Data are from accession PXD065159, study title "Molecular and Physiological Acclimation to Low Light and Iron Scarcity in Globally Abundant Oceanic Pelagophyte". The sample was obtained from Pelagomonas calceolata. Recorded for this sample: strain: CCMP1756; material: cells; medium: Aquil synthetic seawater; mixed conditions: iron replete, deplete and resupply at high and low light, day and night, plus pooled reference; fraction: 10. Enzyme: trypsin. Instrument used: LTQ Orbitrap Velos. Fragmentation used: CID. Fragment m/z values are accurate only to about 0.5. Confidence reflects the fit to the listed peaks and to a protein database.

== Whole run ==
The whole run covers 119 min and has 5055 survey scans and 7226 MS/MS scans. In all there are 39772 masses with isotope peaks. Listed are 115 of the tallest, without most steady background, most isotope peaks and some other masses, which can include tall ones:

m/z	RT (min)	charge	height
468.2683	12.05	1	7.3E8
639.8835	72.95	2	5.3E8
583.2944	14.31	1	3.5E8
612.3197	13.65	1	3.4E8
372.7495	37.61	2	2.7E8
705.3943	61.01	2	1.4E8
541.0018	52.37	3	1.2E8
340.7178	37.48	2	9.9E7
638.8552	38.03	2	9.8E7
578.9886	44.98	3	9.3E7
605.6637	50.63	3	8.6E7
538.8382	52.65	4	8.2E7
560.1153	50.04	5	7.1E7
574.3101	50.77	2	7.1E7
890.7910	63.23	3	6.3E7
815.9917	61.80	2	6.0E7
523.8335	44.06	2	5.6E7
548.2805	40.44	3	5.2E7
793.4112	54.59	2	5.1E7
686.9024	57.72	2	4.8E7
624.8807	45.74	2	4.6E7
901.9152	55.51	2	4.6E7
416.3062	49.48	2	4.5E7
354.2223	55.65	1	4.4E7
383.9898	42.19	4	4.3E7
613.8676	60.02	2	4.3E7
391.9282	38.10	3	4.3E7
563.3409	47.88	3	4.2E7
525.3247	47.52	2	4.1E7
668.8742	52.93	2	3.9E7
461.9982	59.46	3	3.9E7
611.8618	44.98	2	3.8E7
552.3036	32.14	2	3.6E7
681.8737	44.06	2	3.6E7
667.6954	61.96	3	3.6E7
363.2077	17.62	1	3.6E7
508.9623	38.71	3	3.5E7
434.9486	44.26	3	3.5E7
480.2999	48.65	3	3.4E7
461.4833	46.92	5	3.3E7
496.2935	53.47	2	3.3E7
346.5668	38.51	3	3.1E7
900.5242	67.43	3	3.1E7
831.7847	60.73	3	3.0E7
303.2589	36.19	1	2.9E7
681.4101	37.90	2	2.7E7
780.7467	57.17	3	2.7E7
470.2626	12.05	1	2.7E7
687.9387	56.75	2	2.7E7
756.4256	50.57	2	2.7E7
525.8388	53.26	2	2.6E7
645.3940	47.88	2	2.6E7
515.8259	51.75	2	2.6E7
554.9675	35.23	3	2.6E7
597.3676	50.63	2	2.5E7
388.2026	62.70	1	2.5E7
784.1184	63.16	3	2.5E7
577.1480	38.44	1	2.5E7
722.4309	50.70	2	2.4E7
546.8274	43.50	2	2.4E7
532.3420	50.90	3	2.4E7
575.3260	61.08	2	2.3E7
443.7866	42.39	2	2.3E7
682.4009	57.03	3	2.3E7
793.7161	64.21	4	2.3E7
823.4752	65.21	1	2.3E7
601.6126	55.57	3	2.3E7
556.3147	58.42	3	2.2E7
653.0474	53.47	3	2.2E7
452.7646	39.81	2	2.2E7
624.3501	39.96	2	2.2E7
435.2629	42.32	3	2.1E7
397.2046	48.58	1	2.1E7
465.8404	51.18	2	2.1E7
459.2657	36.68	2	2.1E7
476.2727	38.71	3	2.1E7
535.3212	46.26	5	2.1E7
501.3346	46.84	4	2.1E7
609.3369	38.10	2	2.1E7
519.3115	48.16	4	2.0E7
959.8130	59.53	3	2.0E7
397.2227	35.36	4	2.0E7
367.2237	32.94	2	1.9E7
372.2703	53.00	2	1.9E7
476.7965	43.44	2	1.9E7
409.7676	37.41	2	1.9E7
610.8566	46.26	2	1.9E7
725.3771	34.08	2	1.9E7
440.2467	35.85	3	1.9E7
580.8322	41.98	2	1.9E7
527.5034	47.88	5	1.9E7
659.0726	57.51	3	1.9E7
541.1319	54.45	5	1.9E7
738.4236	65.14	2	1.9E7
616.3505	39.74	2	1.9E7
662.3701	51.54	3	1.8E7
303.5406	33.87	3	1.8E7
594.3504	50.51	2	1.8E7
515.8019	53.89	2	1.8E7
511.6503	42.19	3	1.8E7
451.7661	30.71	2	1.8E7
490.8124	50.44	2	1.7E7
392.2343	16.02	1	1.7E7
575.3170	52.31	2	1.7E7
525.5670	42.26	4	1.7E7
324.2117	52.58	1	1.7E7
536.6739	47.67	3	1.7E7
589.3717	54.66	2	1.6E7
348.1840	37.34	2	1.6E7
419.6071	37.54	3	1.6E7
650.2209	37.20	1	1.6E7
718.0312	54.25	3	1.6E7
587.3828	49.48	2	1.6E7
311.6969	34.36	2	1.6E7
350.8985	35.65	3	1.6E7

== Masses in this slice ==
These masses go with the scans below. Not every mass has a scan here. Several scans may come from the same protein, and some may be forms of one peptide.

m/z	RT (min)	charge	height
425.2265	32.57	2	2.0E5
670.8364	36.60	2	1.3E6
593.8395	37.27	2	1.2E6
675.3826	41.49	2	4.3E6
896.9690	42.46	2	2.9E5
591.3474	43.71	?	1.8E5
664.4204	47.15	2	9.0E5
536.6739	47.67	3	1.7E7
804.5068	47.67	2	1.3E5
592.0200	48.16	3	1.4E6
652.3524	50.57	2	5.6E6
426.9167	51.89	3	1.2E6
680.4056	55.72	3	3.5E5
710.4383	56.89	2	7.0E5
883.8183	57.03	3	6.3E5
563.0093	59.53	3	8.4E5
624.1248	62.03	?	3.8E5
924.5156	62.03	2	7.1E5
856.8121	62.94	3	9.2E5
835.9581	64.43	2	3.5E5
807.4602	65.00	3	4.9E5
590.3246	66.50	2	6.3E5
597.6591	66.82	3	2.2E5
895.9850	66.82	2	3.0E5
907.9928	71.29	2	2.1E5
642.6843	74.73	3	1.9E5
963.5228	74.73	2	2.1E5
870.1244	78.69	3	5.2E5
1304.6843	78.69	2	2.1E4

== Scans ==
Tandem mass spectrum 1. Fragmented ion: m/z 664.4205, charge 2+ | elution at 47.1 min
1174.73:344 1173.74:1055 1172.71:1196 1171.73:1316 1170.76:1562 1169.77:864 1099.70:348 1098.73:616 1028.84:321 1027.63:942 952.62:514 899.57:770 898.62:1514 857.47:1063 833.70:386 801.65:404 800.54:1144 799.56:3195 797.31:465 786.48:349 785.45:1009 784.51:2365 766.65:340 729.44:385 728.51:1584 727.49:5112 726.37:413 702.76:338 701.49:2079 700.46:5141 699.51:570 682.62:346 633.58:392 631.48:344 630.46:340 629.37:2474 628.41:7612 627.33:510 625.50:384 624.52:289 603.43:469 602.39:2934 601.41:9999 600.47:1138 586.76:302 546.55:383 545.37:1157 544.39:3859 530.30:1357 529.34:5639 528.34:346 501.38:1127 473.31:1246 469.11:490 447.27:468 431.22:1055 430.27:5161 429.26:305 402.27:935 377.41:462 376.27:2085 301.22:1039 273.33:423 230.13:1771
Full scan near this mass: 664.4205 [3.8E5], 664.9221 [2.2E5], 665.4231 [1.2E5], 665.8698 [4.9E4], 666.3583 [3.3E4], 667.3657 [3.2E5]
Interpreted peaks: 273.33 a1; 301.22 b1; 376.27 y1; 377.41 y1 13C; 402.27 a2; 429.26 y2-H2O; 430.27 b2; 431.22 b2 13C; 447.27 y2; 501.38 a3; 529.34 b3; 530.30 b3 13C; 544.39 y3; 545.37 y3 13C; 601.41 y4; 602.39 y4 13C; 628.41 b4; 629.37 b4 13C; 699.51 a5; 700.46 y5; 701.49 y5 13C; 727.49 b5; 728.51 b5 13C; 784.51 b6; 785.45 b6 13C; 799.56 y6; 800.54 y6 13C; 898.62 y7; 899.57 y7 13C; 952.62 b8; 1027.63 y8
Candidates:
* [TMT6plex]-AEVVVGPAK[TMT6plex] (prob. 99%)

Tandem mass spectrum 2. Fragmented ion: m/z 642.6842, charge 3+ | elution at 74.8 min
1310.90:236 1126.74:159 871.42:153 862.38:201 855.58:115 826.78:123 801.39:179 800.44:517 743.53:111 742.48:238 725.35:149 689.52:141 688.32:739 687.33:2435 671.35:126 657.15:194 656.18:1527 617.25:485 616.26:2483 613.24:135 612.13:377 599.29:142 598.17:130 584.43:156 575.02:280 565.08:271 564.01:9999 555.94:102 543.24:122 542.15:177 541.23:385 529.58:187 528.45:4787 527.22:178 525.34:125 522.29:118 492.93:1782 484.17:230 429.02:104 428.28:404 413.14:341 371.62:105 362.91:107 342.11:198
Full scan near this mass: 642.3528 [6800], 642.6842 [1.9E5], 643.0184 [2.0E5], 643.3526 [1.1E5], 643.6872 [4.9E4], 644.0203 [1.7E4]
Interpreted peaks: 428.28 b6++; 492.93 b7++; 528.45 b8++; 564.01 b9++; 616.26 y6; 617.25 y6 13C; 656.18 b11++; 687.33 y7; 688.32 y7 13C; 742.48 b5; 743.53 b5 13C; 800.44 y8; 801.39 y8 13C; 871.42 y9; 1126.74 b9; 1310.90 b11
Candidates:
* [TMT6plex]-LQLSALEAALAPDEAQG (prob. 99%)

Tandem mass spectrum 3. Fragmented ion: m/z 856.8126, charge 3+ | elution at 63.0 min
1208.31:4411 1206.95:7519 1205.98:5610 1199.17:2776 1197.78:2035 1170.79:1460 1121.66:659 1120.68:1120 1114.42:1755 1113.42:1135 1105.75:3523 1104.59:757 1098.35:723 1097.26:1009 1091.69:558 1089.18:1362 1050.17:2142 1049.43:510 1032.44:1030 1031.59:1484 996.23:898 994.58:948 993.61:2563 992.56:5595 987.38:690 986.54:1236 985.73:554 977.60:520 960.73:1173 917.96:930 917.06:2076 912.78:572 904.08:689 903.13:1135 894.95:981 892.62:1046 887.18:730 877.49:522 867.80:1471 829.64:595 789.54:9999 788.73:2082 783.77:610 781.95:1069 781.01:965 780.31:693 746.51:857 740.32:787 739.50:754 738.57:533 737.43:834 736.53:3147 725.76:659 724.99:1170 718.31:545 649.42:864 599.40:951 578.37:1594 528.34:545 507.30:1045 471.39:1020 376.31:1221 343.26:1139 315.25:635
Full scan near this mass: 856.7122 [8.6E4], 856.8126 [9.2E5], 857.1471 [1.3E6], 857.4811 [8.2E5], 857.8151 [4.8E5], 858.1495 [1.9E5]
Interpreted peaks: 315.25 a1; 343.26 b1; 376.31 y1; 471.39 b2; 507.30 y2; 528.34 b3; 578.37 y3; 599.40 b4; 649.42 y4; 724.99 b9++; 736.53 y5; 737.43 y5 13C; 739.50 y10++; 746.51 b5; 781.95 b10++; 867.80 b12++; 877.49 b6; 892.62 y7; 903.13 y13-H2O++; 917.06 b13++; 960.73 b14++; 985.73 y14++; 992.56 b7; 993.61 b7 13C; 996.23 b15++; 1031.59 b16++; 1091.69 b8; 1097.26 b17++; 1104.59 y17-H2O++; 1120.68 y9; 1121.66 y9 13C
Candidates:
* [TMT6plex]-IQGAFMDVK[TMT6plex]NNGVSAAMK[TMT6plex] (prob. 99%)

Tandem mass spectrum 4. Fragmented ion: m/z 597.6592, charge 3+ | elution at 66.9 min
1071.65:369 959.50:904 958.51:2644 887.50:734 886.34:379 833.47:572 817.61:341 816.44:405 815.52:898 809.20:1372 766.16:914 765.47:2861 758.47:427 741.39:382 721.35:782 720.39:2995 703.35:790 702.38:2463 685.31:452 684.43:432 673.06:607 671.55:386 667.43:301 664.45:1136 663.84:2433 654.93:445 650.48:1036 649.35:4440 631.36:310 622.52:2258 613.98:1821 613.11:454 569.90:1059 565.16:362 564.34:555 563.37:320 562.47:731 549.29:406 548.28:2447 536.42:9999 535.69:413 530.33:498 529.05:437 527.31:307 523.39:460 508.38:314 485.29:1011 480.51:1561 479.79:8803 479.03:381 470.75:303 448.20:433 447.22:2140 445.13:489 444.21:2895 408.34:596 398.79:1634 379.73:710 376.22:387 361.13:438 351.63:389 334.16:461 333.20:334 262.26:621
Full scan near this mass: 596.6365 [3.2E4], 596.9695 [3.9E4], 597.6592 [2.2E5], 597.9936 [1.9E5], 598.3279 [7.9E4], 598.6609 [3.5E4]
Interpreted peaks: 262.26 y2; 333.20 y3; 447.22 y4; 448.20 y4 13C; 479.79 b7++; 485.29 b3; 530.33 y5-H2O; 536.42 b8++; 548.28 y5; 549.29 y5 13C; 622.52 b10++; 631.36 y6-H2O; 649.35 y6; 650.48 y6 13C; 663.84 b11-H2O++; 673.06 b11++; 702.38 y7-H2O; 720.39 y7; 721.35 y7 13C; 758.47 b5; 765.47 b13++; 809.20 b14++; 833.47 y8; 887.50 b6; 958.51 b7; 959.50 b7 13C; 1071.65 b8
Candidates:
* [TMT6plex]-LAALC[Carbamidomethyl]EALATTNASR (prob. 99%)

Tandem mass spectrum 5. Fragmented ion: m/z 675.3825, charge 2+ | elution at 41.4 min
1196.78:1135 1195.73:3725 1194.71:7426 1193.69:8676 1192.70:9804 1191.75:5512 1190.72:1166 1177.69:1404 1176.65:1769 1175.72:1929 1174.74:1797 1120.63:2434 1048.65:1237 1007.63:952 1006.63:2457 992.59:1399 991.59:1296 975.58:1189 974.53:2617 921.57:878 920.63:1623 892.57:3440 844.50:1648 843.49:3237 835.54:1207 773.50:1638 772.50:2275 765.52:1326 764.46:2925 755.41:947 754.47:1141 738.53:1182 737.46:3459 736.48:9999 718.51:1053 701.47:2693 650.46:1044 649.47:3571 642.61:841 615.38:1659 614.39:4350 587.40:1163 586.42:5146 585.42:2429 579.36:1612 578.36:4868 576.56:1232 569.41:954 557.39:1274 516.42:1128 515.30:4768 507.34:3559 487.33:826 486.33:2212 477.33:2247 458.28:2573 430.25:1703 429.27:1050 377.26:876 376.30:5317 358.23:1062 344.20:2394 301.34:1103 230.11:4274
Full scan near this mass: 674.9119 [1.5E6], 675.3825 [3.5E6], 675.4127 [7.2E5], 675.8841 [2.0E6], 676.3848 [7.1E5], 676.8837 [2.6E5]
Compared with scan 3, this peptide measures about 1218.67 Da lighter. Shared peaks include scan 3's y1, y2, y3, y4, y5 and y7.
Interpreted peaks: 344.20 b1; 358.23 y1-H2O; 376.30 y1; 377.26 y1 13C; 430.25 a2; 458.28 b2; 507.34 y2; 515.30 b3; 516.42 b3 13C; 578.36 y3; 579.36 y3 13C; 614.39 b4; 615.38 b4 13C; 649.47 y4; 650.46 y4 13C; 701.47 b5; 736.48 y5; 737.46 y5 13C; 754.47 b6-H2O; 772.50 b6; 835.54 y6; 843.49 b7; 844.50 b7 13C; 892.57 y7; 974.53 b8; 975.58 b8 13C; 1006.63 y8; 1007.63 y8 13C
Candidates:
* [TMT6plex]-NNGVSAAMK[TMT6plex] (prob. 99%)

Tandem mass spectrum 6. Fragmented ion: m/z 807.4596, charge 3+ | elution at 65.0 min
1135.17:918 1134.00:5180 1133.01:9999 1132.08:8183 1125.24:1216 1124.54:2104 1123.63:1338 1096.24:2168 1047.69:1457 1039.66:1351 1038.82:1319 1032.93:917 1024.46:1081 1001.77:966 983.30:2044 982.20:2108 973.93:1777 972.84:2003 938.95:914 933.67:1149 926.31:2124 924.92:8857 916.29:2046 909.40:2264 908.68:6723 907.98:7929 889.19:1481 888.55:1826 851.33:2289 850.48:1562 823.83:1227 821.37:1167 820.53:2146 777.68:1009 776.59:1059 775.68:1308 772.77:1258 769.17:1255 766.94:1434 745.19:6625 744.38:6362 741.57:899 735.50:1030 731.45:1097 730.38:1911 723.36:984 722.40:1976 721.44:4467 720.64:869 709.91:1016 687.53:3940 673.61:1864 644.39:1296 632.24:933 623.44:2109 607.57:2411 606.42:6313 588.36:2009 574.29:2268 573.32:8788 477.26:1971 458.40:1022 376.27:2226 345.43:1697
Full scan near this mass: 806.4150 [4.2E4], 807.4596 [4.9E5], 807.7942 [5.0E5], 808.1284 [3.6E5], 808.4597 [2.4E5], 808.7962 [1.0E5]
Interpreted peaks: 376.27 y1; 458.40 b2; 477.26 y2; 573.32 b3; 574.29 b3 13C; 588.36 y8++ or y3-H2O; 606.42 y3; 607.57 y3 13C; 623.44 b7++; 644.39 b4; 687.53 b8++; 721.44 y4; 722.40 y4 13C; 735.50 b9-H2O++; 744.38 b9++; 766.94 y9++; 820.53 y5; 821.37 y5 13C; 823.83 y10++; 850.48 b11++; 888.55 b6; 889.19 y11++; 907.98 b12++; 924.92 y12++; 933.67 y6; 972.84 b13++; 982.20 y13++; 1038.82 y14++; 1047.69 y7
Candidates:
* [TMT6plex]-DIDAMLK[TMT6plex]QNLVDETK[TMT6plex] (prob. 99%)

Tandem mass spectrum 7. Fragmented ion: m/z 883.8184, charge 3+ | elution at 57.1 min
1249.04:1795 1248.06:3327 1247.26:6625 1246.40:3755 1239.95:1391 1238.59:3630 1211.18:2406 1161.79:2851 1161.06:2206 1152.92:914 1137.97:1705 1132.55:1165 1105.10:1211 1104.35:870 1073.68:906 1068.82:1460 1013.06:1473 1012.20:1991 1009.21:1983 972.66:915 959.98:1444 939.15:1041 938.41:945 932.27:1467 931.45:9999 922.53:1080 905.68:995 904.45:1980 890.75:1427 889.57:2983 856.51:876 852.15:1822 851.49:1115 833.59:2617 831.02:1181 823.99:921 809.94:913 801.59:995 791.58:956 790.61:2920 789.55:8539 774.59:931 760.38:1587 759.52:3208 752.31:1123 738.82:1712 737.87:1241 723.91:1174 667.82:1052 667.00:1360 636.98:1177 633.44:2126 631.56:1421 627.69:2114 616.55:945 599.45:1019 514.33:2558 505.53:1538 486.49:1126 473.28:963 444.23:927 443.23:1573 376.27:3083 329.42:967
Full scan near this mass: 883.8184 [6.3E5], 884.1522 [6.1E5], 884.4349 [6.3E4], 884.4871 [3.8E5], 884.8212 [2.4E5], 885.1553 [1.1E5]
Interpreted peaks: 376.27 y1; 514.33 b3; 599.45 a4; 631.56 y7++; 633.44 y3; 667.00 y8++; 723.91 y9++; 759.52 y10++; 774.59 b5 or y17+++; 789.55 y5; 790.61 y5 13C; 823.99 y11++; 889.57 b6; 890.75 b6 13C; 904.45 y6; 931.45 b13++; 1009.21 b15++; 1012.20 y14++; 1068.82 y15++; 1104.35 y16++; 1132.55 b8; 1137.97 b17++
Candidates:
* [TMT6plex]-VNALFDNEANAK[TMT6plex]DGVQEK[TMT6plex] (prob. 99%)

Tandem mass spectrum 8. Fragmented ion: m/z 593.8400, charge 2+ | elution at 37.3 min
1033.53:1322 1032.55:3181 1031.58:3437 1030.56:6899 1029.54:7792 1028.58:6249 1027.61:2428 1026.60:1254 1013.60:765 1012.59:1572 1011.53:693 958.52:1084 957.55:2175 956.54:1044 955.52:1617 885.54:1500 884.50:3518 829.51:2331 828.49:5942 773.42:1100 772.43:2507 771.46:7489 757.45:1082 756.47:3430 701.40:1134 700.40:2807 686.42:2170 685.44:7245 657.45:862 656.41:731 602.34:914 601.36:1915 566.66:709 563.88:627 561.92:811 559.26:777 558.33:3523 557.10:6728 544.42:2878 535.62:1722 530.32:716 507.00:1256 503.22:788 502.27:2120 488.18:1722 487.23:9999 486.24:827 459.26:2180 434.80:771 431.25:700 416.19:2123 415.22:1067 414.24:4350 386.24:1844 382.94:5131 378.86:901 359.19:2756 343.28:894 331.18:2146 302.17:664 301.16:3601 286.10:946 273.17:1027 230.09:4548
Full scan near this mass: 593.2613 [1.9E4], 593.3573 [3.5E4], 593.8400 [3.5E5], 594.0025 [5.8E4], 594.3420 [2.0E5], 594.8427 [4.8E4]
Interpreted peaks: 301.16 y6++; 331.18 a1; 359.19 b1; 386.24 y8++; 416.19 b2; 431.25 y4; 459.26 a3; 487.23 b3; 488.18 b3 13C; 502.27 y5; 503.22 y5 13C; 601.36 y6; 602.34 y6 13C; 657.45 a5; 685.44 b5; 686.42 b5 13C; 700.40 y7; 701.40 y7 13C; 756.47 b6; 757.45 b6 13C; 771.46 y8; 772.43 y8 13C; 828.49 y9; 829.51 y9 13C; 884.50 b7; 885.54 b7 13C; 955.52 b8; 956.54 b8 13C; 1012.59 b9; 1013.60 b9 13C
Candidates:
* [TMT6plex]-EGAVVAQAGR (prob. 99%)

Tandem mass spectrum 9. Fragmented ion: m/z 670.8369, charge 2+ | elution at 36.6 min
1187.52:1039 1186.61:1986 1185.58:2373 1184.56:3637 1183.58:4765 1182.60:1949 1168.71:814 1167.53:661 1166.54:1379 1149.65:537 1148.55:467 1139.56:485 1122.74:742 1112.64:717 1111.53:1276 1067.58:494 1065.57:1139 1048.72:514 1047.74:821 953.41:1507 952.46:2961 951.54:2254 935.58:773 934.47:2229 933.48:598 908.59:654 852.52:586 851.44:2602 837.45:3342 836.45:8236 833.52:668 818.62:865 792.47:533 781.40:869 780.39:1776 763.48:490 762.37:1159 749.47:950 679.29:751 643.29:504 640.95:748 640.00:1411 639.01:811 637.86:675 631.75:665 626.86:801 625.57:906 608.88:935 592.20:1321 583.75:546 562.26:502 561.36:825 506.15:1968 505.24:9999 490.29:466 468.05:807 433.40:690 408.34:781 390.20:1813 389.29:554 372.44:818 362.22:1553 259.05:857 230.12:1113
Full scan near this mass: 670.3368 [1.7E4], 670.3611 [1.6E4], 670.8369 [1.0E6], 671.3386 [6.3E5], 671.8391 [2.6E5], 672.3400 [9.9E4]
Interpreted peaks: 362.22 a1; 389.29 y3; 390.20 b1; 490.29 y4; 505.24 b2; 506.15 b2 13C; 561.36 y5; 592.20 b3; 679.29 b4; 749.47 y7; 762.37 b5-H2O; 763.48 b5-H2O 13C; 780.39 b5; 781.40 b5 13C; 833.52 b6-H2O; 836.45 y8; 837.45 y8 13C; 851.44 b6; 852.52 b6 13C; 933.48 y9-H2O; 934.47 b7-H2O or y9-NH3; 951.54 y9; 952.46 b7; 953.41 b7 13C; 1065.57 b8; 1148.55 b9-H2O; 1166.54 b9; 1167.53 b9 13C
Candidates:
* [TMT6plex]-C[Carbamidomethyl]DSSTATLTR (prob. 99%)

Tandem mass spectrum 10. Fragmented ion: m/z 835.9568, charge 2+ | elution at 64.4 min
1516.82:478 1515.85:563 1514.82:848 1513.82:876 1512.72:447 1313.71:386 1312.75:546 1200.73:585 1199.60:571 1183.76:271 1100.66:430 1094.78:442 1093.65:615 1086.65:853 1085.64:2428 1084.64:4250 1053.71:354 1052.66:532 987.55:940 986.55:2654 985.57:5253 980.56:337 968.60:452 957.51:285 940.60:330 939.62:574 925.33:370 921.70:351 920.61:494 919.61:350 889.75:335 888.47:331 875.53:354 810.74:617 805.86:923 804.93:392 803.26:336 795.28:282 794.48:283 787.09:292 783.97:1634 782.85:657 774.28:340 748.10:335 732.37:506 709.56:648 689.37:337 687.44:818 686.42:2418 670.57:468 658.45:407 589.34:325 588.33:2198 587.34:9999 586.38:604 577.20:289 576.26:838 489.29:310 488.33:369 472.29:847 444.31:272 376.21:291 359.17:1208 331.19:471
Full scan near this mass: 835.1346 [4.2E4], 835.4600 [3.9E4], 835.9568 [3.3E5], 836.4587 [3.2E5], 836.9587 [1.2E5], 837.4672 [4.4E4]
Interpreted peaks: 331.19 a1; 359.17 b1; 444.31 a2; 472.29 b2; 488.33 y4; 587.34 b3; 588.33 b3 13C; 658.45 a4; 686.42 b4; 687.44 b4 13C; 732.37 y6; 888.47 y8; 939.62 b7; 940.60 b7 13C; 968.60 y9-NH3; 985.57 y9; 986.55 y9 13C; 1052.66 b8; 1053.71 b8 13C; 1084.64 y10; 1085.64 y10 13C; 1183.76 b9; 1199.60 y11; 1312.75 y12; 1313.71 y12 13C
Candidates:
* [TMT6plex]-ELDVPGVLMGQQR (prob. 99%)

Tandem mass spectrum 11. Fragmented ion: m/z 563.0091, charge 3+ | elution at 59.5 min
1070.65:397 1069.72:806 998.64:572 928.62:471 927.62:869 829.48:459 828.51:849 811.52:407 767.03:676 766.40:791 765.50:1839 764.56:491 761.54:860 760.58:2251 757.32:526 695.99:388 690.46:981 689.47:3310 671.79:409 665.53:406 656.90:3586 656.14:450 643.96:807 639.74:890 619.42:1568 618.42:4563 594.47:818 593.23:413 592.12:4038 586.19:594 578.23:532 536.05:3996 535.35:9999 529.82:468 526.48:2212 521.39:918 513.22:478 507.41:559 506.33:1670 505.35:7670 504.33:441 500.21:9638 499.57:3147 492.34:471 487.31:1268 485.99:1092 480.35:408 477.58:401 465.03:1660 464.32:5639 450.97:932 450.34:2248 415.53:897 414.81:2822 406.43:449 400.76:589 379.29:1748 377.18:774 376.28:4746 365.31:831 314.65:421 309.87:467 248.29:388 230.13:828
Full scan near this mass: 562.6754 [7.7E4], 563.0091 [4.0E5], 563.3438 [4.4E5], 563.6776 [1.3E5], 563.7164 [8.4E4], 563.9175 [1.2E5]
Interpreted peaks: 309.87 y3++; 376.28 y1; 377.18 y1 13C; 379.29 b4++; 414.81 b5++; 464.32 b6++; 487.31 y2-H2O; 500.21 b7++; 505.35 y2; 506.33 y2 13C; 521.39 y8-H2O++; 526.48 b8-H2O++; 535.35 b8++; 592.12 b9++; 618.42 y3; 619.42 y3 13C; 689.47 y4; 690.46 y4 13C; 757.32 b4; 760.58 y5; 761.54 y5 13C; 811.52 b5-NH3; 828.51 b5; 829.48 b5 13C; 927.62 b6; 928.62 b6 13C; 998.64 b7; 1069.72 b8; 1070.65 b8 13C
Candidates:
* [TMT6plex]-RIEEAVAALEK[TMT6plex] (prob. 99%)

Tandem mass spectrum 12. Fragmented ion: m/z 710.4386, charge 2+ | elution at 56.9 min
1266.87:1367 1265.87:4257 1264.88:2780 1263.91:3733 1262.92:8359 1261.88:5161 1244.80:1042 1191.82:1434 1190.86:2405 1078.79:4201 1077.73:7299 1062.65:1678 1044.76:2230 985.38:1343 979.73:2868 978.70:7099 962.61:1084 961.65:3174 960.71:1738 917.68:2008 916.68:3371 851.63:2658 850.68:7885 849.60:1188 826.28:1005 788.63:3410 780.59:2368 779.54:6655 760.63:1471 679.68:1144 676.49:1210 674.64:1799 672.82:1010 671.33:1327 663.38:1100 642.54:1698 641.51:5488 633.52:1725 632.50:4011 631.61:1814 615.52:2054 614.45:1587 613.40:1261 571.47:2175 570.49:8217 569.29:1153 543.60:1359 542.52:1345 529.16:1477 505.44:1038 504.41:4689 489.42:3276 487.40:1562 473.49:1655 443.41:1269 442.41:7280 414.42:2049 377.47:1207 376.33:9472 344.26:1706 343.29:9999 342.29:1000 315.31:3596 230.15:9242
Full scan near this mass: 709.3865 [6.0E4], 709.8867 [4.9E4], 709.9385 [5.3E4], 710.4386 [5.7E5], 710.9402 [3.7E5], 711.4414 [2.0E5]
Interpreted peaks: 315.31 a1; 343.29 b1; 376.33 y1; 377.47 y1 13C; 414.42 a2; 442.41 b2; 443.41 b2 13C; 487.40 y2-NH3; 504.41 y2; 505.44 y2 13C; 542.52 a3; 570.49 b3; 571.47 b3 13C; 614.45 y3-H2O; 615.52 y3-NH3; 632.50 y3; 633.52 y3 13C; 641.51 b4; 642.54 b4 13C; 760.63 a5; 779.54 y4; 780.59 y4 13C; 788.63 b5; 850.68 y5; 851.63 y5 13C; 916.68 b6; 917.68 b6 13C; 978.70 y6; 979.73 y6 13C; 1044.76 b7; 1077.73 y7; 1078.79 y7 13C
Candidates:
* [TMT6plex]-LVQAFQQK[TMT6plex] (prob. 99%)

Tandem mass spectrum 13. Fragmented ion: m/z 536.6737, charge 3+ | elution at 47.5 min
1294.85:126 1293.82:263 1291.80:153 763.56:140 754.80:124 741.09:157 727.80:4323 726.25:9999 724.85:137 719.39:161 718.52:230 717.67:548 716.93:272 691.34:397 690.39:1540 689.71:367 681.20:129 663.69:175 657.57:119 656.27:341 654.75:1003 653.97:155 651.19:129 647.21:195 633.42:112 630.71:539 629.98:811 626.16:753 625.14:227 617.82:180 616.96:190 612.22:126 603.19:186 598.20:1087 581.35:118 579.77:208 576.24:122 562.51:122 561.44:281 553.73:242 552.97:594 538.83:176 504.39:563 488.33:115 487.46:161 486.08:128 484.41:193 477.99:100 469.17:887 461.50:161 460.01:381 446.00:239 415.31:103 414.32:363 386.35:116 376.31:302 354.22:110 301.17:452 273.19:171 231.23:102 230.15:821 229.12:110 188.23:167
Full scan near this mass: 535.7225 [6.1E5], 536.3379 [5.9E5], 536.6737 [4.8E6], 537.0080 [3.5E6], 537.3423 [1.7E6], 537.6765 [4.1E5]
Interpreted peaks: 301.17 b1; 376.31 y1; 414.32 b2; 415.31 b2 13C; 460.01 b4++; 504.39 y2; 552.97 b6++; 561.44 b3; 562.51 b3 13C; 598.20 y6++; 654.75 y7++; 690.39 y4; 691.34 y4 13C
Candidates:
* [TMT6plex]-ALFK[TMT6plex]GEQK[TMT6plex] (prob. 99%)

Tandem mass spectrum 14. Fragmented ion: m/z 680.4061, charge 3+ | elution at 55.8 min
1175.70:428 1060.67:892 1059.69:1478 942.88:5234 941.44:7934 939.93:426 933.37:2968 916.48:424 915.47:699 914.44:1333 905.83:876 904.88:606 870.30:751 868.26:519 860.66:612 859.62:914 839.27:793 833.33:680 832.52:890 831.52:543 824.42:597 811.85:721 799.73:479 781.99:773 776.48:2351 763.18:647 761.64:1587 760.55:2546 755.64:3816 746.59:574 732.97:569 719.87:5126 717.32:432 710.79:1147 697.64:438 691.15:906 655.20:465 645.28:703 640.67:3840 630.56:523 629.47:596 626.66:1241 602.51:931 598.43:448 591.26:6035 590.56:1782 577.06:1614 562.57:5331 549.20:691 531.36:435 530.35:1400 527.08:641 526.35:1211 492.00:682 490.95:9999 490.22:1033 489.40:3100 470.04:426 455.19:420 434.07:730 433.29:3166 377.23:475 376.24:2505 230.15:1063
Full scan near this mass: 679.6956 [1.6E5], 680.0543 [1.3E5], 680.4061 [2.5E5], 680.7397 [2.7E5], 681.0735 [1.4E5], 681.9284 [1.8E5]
Interpreted peaks: 376.24 y1; 377.23 y1 13C; 433.29 b3++; 489.40 y2; 490.22 y2 13C; 490.95 b4++; 526.35 b5++; 530.35 y8++; 591.26 b6++; 602.51 y3; 640.67 b7++; 691.15 b8++; 710.79 b9-H2O++ or b9-NH3++; 719.87 b9++; 760.55 y5; 761.64 y5 13C; 832.52 b11++; 859.62 y6; 860.66 y6 13C; 1059.69 y8; 1060.67 y8 13C
Candidates:
* [TMT6plex]-YK[TMT6plex]DDAEVTGILK[TMT6plex] (prob. 99%)

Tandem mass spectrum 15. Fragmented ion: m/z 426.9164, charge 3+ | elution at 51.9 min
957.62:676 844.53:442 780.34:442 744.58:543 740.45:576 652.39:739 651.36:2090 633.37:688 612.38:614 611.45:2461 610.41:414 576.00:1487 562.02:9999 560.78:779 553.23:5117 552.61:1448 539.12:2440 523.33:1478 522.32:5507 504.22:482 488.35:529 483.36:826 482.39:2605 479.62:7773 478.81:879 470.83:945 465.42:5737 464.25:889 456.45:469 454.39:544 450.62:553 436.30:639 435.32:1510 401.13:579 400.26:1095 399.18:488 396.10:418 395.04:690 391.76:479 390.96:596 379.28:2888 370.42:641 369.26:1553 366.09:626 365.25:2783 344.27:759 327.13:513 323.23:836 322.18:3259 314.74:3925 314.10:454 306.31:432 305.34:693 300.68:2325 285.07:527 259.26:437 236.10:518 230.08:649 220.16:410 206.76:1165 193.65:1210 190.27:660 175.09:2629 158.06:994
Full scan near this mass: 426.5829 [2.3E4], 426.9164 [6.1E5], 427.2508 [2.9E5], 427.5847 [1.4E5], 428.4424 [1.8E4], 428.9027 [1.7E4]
Interpreted peaks: 158.06 y1-NH3; 175.09 y1; 193.65 b1++; 314.74 b3++; 322.18 y2; 379.28 b4++; 435.32 y3; 479.62 b6++; 482.39 b2-NH3; 483.36 b2-NH3 13C; 522.32 y4; 523.33 y4 13C; 553.23 b7++; 610.41 b3-H2O; 611.45 b3-NH3; 612.38 b3-NH3 13C; 633.37 y5-H2O; 651.36 y5; 652.39 y5 13C; 740.45 b4-NH3; 780.34 y6; 844.53 b5; 957.62 b6
Candidates:
* [TMT6plex]-RLEESLFR (prob. 99%)

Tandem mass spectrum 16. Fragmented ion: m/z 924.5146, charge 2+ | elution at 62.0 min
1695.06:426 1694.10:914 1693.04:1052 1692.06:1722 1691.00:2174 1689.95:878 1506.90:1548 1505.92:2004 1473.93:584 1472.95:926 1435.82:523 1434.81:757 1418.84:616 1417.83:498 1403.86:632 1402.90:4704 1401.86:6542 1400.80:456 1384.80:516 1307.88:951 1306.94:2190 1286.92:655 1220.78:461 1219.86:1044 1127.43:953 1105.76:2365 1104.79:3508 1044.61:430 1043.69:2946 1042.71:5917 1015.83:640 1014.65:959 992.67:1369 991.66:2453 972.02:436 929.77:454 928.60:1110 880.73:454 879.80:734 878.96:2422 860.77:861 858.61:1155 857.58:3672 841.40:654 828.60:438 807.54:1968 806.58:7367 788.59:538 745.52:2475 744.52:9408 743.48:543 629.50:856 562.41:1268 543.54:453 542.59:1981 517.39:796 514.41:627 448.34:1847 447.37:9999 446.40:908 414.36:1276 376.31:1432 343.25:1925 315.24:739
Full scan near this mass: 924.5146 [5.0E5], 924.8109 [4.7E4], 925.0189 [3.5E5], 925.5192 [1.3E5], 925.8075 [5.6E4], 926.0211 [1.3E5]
Interpreted peaks: 315.24 a1; 343.25 b1; 376.31 y1; 414.36 b2; 447.37 y2; 448.34 y2 13C; 514.41 a3; 542.59 b3; 543.54 b3 13C; 562.41 y3; 629.50 b4; 744.52 b5; 745.52 b5 13C; 788.59 y5-H2O; 806.58 y5; 807.54 y5 13C; 857.58 b6; 858.61 b6 13C; 928.60 b7; 929.77 b7 13C; 991.66 y7; 992.67 y7 13C; 1014.65 a8; 1042.71 b8; 1043.69 b8 13C; 1104.79 y8; 1105.76 y8 13C; 1219.86 y9; 1220.78 y9 13C; 1286.92 b10; 1306.94 y10; 1307.88 y10 13C; 1384.80 b11-NH3; 1401.86 b11; 1402.90 b11 13C; 1417.83 y11-NH3; 1434.81 y11; 1435.82 y11 13C; 1472.95 b12; 1473.93 b12 13C; 1505.92 y12; 1506.90 y12 13C
Candidates:
* [TMT6plex]-IAQSDIANPFDAK[TMT6plex] (prob. 99%)

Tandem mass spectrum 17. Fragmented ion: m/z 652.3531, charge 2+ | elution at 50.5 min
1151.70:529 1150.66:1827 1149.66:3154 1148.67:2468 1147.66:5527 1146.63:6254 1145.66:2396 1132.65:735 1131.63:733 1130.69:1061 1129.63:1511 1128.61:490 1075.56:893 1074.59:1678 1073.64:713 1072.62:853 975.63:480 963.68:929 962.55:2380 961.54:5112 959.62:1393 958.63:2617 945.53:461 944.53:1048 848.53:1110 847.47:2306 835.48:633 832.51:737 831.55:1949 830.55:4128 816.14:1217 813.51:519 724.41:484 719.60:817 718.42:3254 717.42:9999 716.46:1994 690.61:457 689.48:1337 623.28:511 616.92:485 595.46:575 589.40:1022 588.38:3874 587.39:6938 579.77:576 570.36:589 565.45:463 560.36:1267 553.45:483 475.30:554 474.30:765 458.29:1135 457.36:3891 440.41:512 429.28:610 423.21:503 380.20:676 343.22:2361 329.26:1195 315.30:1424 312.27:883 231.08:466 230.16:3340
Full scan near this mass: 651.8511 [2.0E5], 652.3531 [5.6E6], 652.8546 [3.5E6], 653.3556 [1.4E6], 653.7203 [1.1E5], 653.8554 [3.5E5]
Interpreted peaks: 315.30 a1; 329.26 y3-NH3; 343.22 b1; 429.28 a2; 440.41 b2-NH3; 457.36 b2; 458.29 b2 13C; 474.30 y4; 560.36 a3; 587.39 y5; 689.48 a4; 716.46 y6; 717.42 b4; 718.42 b4 13C; 813.51 b5-NH3; 830.55 b5; 831.55 b5 13C; 847.47 y7; 848.53 y7 13C; 944.53 y8-NH3; 945.53 y8-NH3 13C; 958.63 b6; 959.62 b6 13C; 961.54 y8; 962.55 y8 13C; 1072.62 b7; 1073.64 b7 13C; 1129.63 b8; 1130.69 b8 13C
Candidates:
* [TMT6plex]-LNMELQNGR (prob. 99%)

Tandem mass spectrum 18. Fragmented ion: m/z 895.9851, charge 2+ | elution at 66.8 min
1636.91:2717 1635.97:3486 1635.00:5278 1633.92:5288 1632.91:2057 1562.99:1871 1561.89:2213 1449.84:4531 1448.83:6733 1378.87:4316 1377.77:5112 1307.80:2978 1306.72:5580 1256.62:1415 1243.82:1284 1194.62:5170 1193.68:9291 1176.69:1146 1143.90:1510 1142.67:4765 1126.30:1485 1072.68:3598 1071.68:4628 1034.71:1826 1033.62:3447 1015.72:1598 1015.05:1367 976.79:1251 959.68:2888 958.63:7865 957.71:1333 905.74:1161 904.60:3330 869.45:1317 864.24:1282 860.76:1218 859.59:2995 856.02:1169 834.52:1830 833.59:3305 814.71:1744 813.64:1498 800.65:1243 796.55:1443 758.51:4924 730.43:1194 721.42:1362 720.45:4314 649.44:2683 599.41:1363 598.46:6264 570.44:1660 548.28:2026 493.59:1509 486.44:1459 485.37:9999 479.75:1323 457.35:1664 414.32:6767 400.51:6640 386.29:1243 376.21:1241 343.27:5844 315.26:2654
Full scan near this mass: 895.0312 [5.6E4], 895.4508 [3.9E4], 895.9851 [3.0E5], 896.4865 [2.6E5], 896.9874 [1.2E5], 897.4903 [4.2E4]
The same neutral mass as scan 4, in a different charge state and at about the same time. Recurring here: that scan's b3, b5, b7, b8, y5, y6, y7 and y8.
Interpreted peaks: 315.26 a1 or y3-H2O; 343.27 b1; 386.29 a2; 414.32 b2; 457.35 a3; 485.37 b3; 486.44 b3 13C; 548.28 y5; 570.44 a4; 598.46 b4; 599.41 b4 13C; 649.44 y6; 720.45 y7; 721.42 y7 13C; 730.43 a5; 758.51 b5; 833.59 y8; 834.52 y8 13C; 859.59 a6; 869.45 b6-H2O; 904.60 y9; 905.74 y9 13C; 958.63 b7; 959.68 b7 13C; 1033.62 y10; 1034.71 y10 13C; 1071.68 b8; 1072.68 b8 13C; 1142.67 b9; 1176.69 y11-NH3; 1193.68 y11; 1194.62 y11 13C; 1243.82 b10; 1306.72 y12; 1307.80 y12 13C; 1377.77 y13; 1378.87 y13 13C; 1448.83 y14; 1449.84 y14 13C
Candidates:
* [TMT6plex]-LAALC[Carbamidomethyl]EALATTNASR (prob. 99%)

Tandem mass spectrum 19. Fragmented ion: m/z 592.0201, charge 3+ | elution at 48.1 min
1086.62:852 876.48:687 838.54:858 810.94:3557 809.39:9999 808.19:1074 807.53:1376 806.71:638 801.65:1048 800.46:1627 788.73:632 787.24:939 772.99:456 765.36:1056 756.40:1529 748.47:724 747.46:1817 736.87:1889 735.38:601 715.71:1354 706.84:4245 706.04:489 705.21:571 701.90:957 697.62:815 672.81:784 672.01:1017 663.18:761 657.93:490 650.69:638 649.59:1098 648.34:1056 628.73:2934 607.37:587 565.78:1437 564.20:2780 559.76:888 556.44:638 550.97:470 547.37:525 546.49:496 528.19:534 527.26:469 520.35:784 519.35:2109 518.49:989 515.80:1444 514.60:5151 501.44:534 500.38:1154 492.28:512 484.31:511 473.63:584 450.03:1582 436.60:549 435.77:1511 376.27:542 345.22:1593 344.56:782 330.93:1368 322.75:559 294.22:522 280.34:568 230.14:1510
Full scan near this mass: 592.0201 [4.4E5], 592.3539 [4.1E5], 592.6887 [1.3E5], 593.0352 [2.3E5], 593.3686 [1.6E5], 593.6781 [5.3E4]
Interpreted peaks: 294.22 b1++; 345.22 y3; 450.03 b4++; 514.60 b5++; 519.35 y5; 520.35 y5 13C; 564.20 b6++; 628.73 b7++; 648.34 y6; 672.01 b8++; 706.84 b9-H2O++ or b9-NH3++; 715.71 b9++; 747.46 y7; 748.47 y7 13C; 765.36 b10++; 800.46 b11++; 876.48 y8; 1086.62 y10
Candidates:
* [TMT6plex]-K[TMT6plex]TPLEVESSVAR (prob. 99%)

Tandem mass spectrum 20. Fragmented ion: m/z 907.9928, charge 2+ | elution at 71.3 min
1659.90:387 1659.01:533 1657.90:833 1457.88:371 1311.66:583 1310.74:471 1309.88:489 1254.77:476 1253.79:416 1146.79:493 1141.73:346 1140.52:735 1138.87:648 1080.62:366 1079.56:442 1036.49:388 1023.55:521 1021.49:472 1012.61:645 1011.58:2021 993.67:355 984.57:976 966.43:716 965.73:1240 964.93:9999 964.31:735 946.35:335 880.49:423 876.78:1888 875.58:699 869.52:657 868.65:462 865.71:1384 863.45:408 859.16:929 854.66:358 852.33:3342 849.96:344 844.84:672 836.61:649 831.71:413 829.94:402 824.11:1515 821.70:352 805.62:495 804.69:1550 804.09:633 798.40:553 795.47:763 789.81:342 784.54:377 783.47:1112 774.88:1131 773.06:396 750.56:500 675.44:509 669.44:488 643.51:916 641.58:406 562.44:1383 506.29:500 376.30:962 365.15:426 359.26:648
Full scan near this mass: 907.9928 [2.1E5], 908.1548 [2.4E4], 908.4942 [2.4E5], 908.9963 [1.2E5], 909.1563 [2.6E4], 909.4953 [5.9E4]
Interpreted peaks: 359.26 b1; 376.30 y1; 506.29 b2; 562.44 y2; 669.44 b3; 675.44 y3; 783.47 b4; 784.54 b4 13C; 804.69 y4; 805.62 y4 13C; 993.67 b6-H2O; 1011.58 b6; 1012.61 b6 13C; 1140.52 b7; 1146.79 y7; 1253.79 b8; 1309.88 y8; 1310.74 y8 13C
Candidates:
* [TMT6plex]-EFYNIDEIWK[TMT6plex] (prob. 99%)

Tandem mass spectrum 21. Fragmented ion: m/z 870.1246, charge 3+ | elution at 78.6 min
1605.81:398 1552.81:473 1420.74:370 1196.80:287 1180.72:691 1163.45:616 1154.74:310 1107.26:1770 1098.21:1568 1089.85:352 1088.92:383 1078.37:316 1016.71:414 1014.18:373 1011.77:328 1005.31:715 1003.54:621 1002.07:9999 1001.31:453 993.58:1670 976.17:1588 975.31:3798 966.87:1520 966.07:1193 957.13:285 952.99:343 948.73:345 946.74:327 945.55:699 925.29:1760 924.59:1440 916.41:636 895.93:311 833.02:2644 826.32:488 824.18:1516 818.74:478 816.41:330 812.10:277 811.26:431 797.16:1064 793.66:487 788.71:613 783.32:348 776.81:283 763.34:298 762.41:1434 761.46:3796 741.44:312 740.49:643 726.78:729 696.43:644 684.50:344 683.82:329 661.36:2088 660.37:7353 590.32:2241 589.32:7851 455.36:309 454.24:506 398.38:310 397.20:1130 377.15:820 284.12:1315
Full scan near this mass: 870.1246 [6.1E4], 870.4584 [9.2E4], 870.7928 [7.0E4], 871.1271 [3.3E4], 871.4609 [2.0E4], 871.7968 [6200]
Interpreted peaks: 284.12 b3; 377.15 y3; 397.20 b4; 398.38 b4 13C; 454.24 b5; 589.32 y5; 590.32 y5 13C; 660.37 y6; 661.36 y6 13C; 683.82 b13++; 696.43 b7; 740.49 b14++; 761.46 y7; 762.41 y7 13C; 797.16 b15++; 811.26 b8; 812.10 b8 13C; 924.59 b18++; 945.55 y9; 946.74 y9 13C; 957.13 y18++; 966.07 b19-H2O++; 975.31 b19++; 1014.18 y19++; 1016.71 y10; 1078.37 y20++; 1180.72 b11
Candidates:
* [Acetyl]-AVALGQNDQQLGEILAALTAPDTTR (prob. 99%)

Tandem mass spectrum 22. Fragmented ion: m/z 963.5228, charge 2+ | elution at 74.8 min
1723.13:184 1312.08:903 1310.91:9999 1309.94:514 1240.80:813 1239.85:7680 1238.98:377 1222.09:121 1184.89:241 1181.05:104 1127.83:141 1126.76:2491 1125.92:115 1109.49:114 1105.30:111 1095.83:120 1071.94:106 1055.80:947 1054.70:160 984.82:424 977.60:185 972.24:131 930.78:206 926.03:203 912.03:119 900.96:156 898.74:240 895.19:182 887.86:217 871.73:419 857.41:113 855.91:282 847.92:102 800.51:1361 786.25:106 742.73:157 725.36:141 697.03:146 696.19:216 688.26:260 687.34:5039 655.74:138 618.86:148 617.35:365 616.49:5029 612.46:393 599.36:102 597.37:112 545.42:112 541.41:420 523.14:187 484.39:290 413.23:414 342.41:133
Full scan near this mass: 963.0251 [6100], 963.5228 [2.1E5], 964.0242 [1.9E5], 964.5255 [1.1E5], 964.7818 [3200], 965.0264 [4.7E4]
The same neutral mass as scan 2, at another charge and at about the same time. Recurring here: scan 2's b9, b11, y6, y7, y8 and y9.
Interpreted peaks: 616.49 y6; 617.35 y6 13C; 687.34 y7; 688.26 y7 13C; 800.51 y8; 855.91 b6; 871.73 y9; 984.82 b7; 1055.80 b8; 1126.76 b9; 1127.83 b9 13C; 1184.89 y12; 1239.85 b10; 1240.80 b10 13C; 1310.91 b11; 1312.08 b11 13C; 1723.13 b15
Candidates:
* [TMT6plex]-LQLSALEAALAPDEAQG (prob. 99%)

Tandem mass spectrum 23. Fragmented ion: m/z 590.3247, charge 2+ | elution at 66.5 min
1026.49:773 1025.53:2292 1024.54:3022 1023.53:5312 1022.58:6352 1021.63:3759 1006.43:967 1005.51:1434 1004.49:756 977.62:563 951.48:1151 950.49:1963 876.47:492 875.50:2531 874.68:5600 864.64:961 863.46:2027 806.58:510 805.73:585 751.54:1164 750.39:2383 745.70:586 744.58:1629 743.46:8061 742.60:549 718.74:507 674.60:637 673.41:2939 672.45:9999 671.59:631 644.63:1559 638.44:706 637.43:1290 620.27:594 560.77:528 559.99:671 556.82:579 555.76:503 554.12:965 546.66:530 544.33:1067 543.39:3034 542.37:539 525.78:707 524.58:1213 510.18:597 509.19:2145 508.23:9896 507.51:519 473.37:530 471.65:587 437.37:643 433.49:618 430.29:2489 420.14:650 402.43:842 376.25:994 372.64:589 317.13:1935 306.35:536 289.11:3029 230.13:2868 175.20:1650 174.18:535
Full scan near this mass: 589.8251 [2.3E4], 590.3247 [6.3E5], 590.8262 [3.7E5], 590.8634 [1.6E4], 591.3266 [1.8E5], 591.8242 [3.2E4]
Interpreted peaks: 175.20 y1; 289.11 a1 or y2-NH3; 317.13 b1; 402.43 a2; 420.14 y3-NH3; 430.29 b2; 508.23 y4; 509.19 y4 13C; 543.39 b3; 544.33 b3 13C; 620.27 y5-NH3; 637.43 y5; 638.44 y5 13C; 672.45 b4; 673.41 b4 13C; 743.46 b5; 744.58 b5 13C; 750.39 y6; 751.54 y6 13C; 863.46 y7; 864.64 y7 13C; 874.68 b6; 875.50 b6 13C; 977.62 a7; 1005.51 b7; 1006.43 b7 13C
Candidates:
* [TMT6plex]-SILEAMMR (prob. 99%)

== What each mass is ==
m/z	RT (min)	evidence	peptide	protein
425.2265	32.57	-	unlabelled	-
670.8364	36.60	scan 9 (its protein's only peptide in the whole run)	[TMT6plex]-C[Carbamidomethyl]DSSTATLTR	Uncharacterized protein (A0A7S3ZQM7) (rests on one peptide)
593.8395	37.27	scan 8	[TMT6plex]-EGAVVAQAGR	Protein translocase subunit SecA (A0A8J2SLL5)
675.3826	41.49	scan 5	[TMT6plex]-NNGVSAAMK[TMT6plex]	RING-type domain-containing protein (A0A8J2WZU0)
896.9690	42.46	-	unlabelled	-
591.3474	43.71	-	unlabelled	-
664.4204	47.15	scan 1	[TMT6plex]-AEVVVGPAK[TMT6plex]	Lipoyl-binding domain-containing protein (A0A8J2SBT2)
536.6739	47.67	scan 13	[TMT6plex]-ALFK[TMT6plex]GEQK[TMT6plex]	WW domain-containing protein (A0A7S4E5Y6)
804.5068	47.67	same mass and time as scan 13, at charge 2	[TMT6plex]-ALFK[TMT6plex]GEQK[TMT6plex]	WW domain-containing protein (A0A7S4E5Y6)
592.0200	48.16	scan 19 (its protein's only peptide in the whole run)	[TMT6plex]-K[TMT6plex]TPLEVESSVAR	Uncharacterized protein (A0A8J2SJ65) (rests on one peptide)
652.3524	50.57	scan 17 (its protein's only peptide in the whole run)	[TMT6plex]-LNMELQNGR	Uncharacterized protein (A0A7S3ZSM7) (rests on one peptide)
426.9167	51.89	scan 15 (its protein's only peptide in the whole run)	[TMT6plex]-RLEESLFR	histone acetyltransferase (A0A8J2ST16) (rests on one peptide)
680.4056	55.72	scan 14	[TMT6plex]-YK[TMT6plex]DDAEVTGILK[TMT6plex]	RING-type domain-containing protein (A0A8J2WZU0)
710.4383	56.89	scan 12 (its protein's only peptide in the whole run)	[TMT6plex]-LVQAFQQK[TMT6plex]	Thioredoxin domain-containing protein (A0A7S4A6A0) (rests on one peptide)
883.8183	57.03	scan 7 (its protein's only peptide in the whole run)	[TMT6plex]-VNALFDNEANAK[TMT6plex]DGVQEK[TMT6plex]	DNA-directed RNA polymerase subunit (A0A8J2SW67) (rests on one peptide)
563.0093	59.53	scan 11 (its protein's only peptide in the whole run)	[TMT6plex]-RIEEAVAALEK[TMT6plex]	Plastid lipid-associated protein/fibrillin conserved domain-containing protein (A0A8J2SAY8) (rests on one peptide)
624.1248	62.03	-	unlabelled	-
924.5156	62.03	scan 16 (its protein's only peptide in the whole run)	[TMT6plex]-IAQSDIANPFDAK[TMT6plex]	Importin N-terminal domain-containing protein (A0A7S3ZKT0) (rests on one peptide)
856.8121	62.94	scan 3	[TMT6plex]-IQGAFMDVK[TMT6plex]NNGVSAAMK[TMT6plex]	RING-type domain-containing protein (A0A8J2WZU0)
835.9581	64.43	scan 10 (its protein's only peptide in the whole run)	[TMT6plex]-ELDVPGVLMGQQR	Vacuolar protein sorting-associated protein 26 (A0A6S8R4Z0) (rests on one peptide)
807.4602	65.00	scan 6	[TMT6plex]-DIDAMLK[TMT6plex]QNLVDETK[TMT6plex]	Lipoyl-binding domain-containing protein (A0A8J2SBT2)
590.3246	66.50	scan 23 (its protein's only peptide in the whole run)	[TMT6plex]-SILEAMMR	Vacuolar protein sorting-associated protein 35 (A0A8J2SYB7) (rests on one peptide)
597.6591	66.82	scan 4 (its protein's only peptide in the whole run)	[TMT6plex]-LAALC[Carbamidomethyl]EALATTNASR	SWIRM domain-containing protein (A0A8J2X707) (rests on one peptide)
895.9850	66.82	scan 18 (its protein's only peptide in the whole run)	[TMT6plex]-LAALC[Carbamidomethyl]EALATTNASR	SWIRM domain-containing protein (A0A8J2X707) (rests on one peptide)
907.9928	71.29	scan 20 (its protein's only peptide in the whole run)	[TMT6plex]-EFYNIDEIWK[TMT6plex]	Ribosomal silencing factor RsfS (A0A8J2SJM5) (rests on one peptide)
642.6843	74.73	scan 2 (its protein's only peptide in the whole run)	[TMT6plex]-LQLSALEAALAPDEAQG	Dynein axonemal intermediate chain 4 (A0A8J2WXL0) (rests on one peptide)
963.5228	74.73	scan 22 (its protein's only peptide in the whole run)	[TMT6plex]-LQLSALEAALAPDEAQG	Dynein axonemal intermediate chain 4 (A0A8J2WXL0) (rests on one peptide)
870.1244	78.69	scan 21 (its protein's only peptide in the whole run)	[Acetyl]-AVALGQNDQQLGEILAALTAPDTTR	Importin N-terminal domain-containing protein (A0A7S3ZW75) (rests on one peptide)
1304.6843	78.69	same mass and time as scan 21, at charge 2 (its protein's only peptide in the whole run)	[Acetyl]-AVALGQNDQQLGEILAALTAPDTTR	Importin N-terminal domain-containing protein (A0A7S3ZW75) (rests on one peptide)

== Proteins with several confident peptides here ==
- Scans 1 and 6: 2 peptides of Lipoyl-binding domain-containing protein (PECAL_1P10870, A0A8J2SBT2). These scans cover residues 161-169 and 392-406 of its 519 residues.
- Scans 3, 5 and 14: 3 peptides of RING-type domain-containing protein (PECAL_4P23710, A0A8J2WZU0). These scans cover residues 1027-1056 of its 1061 residues.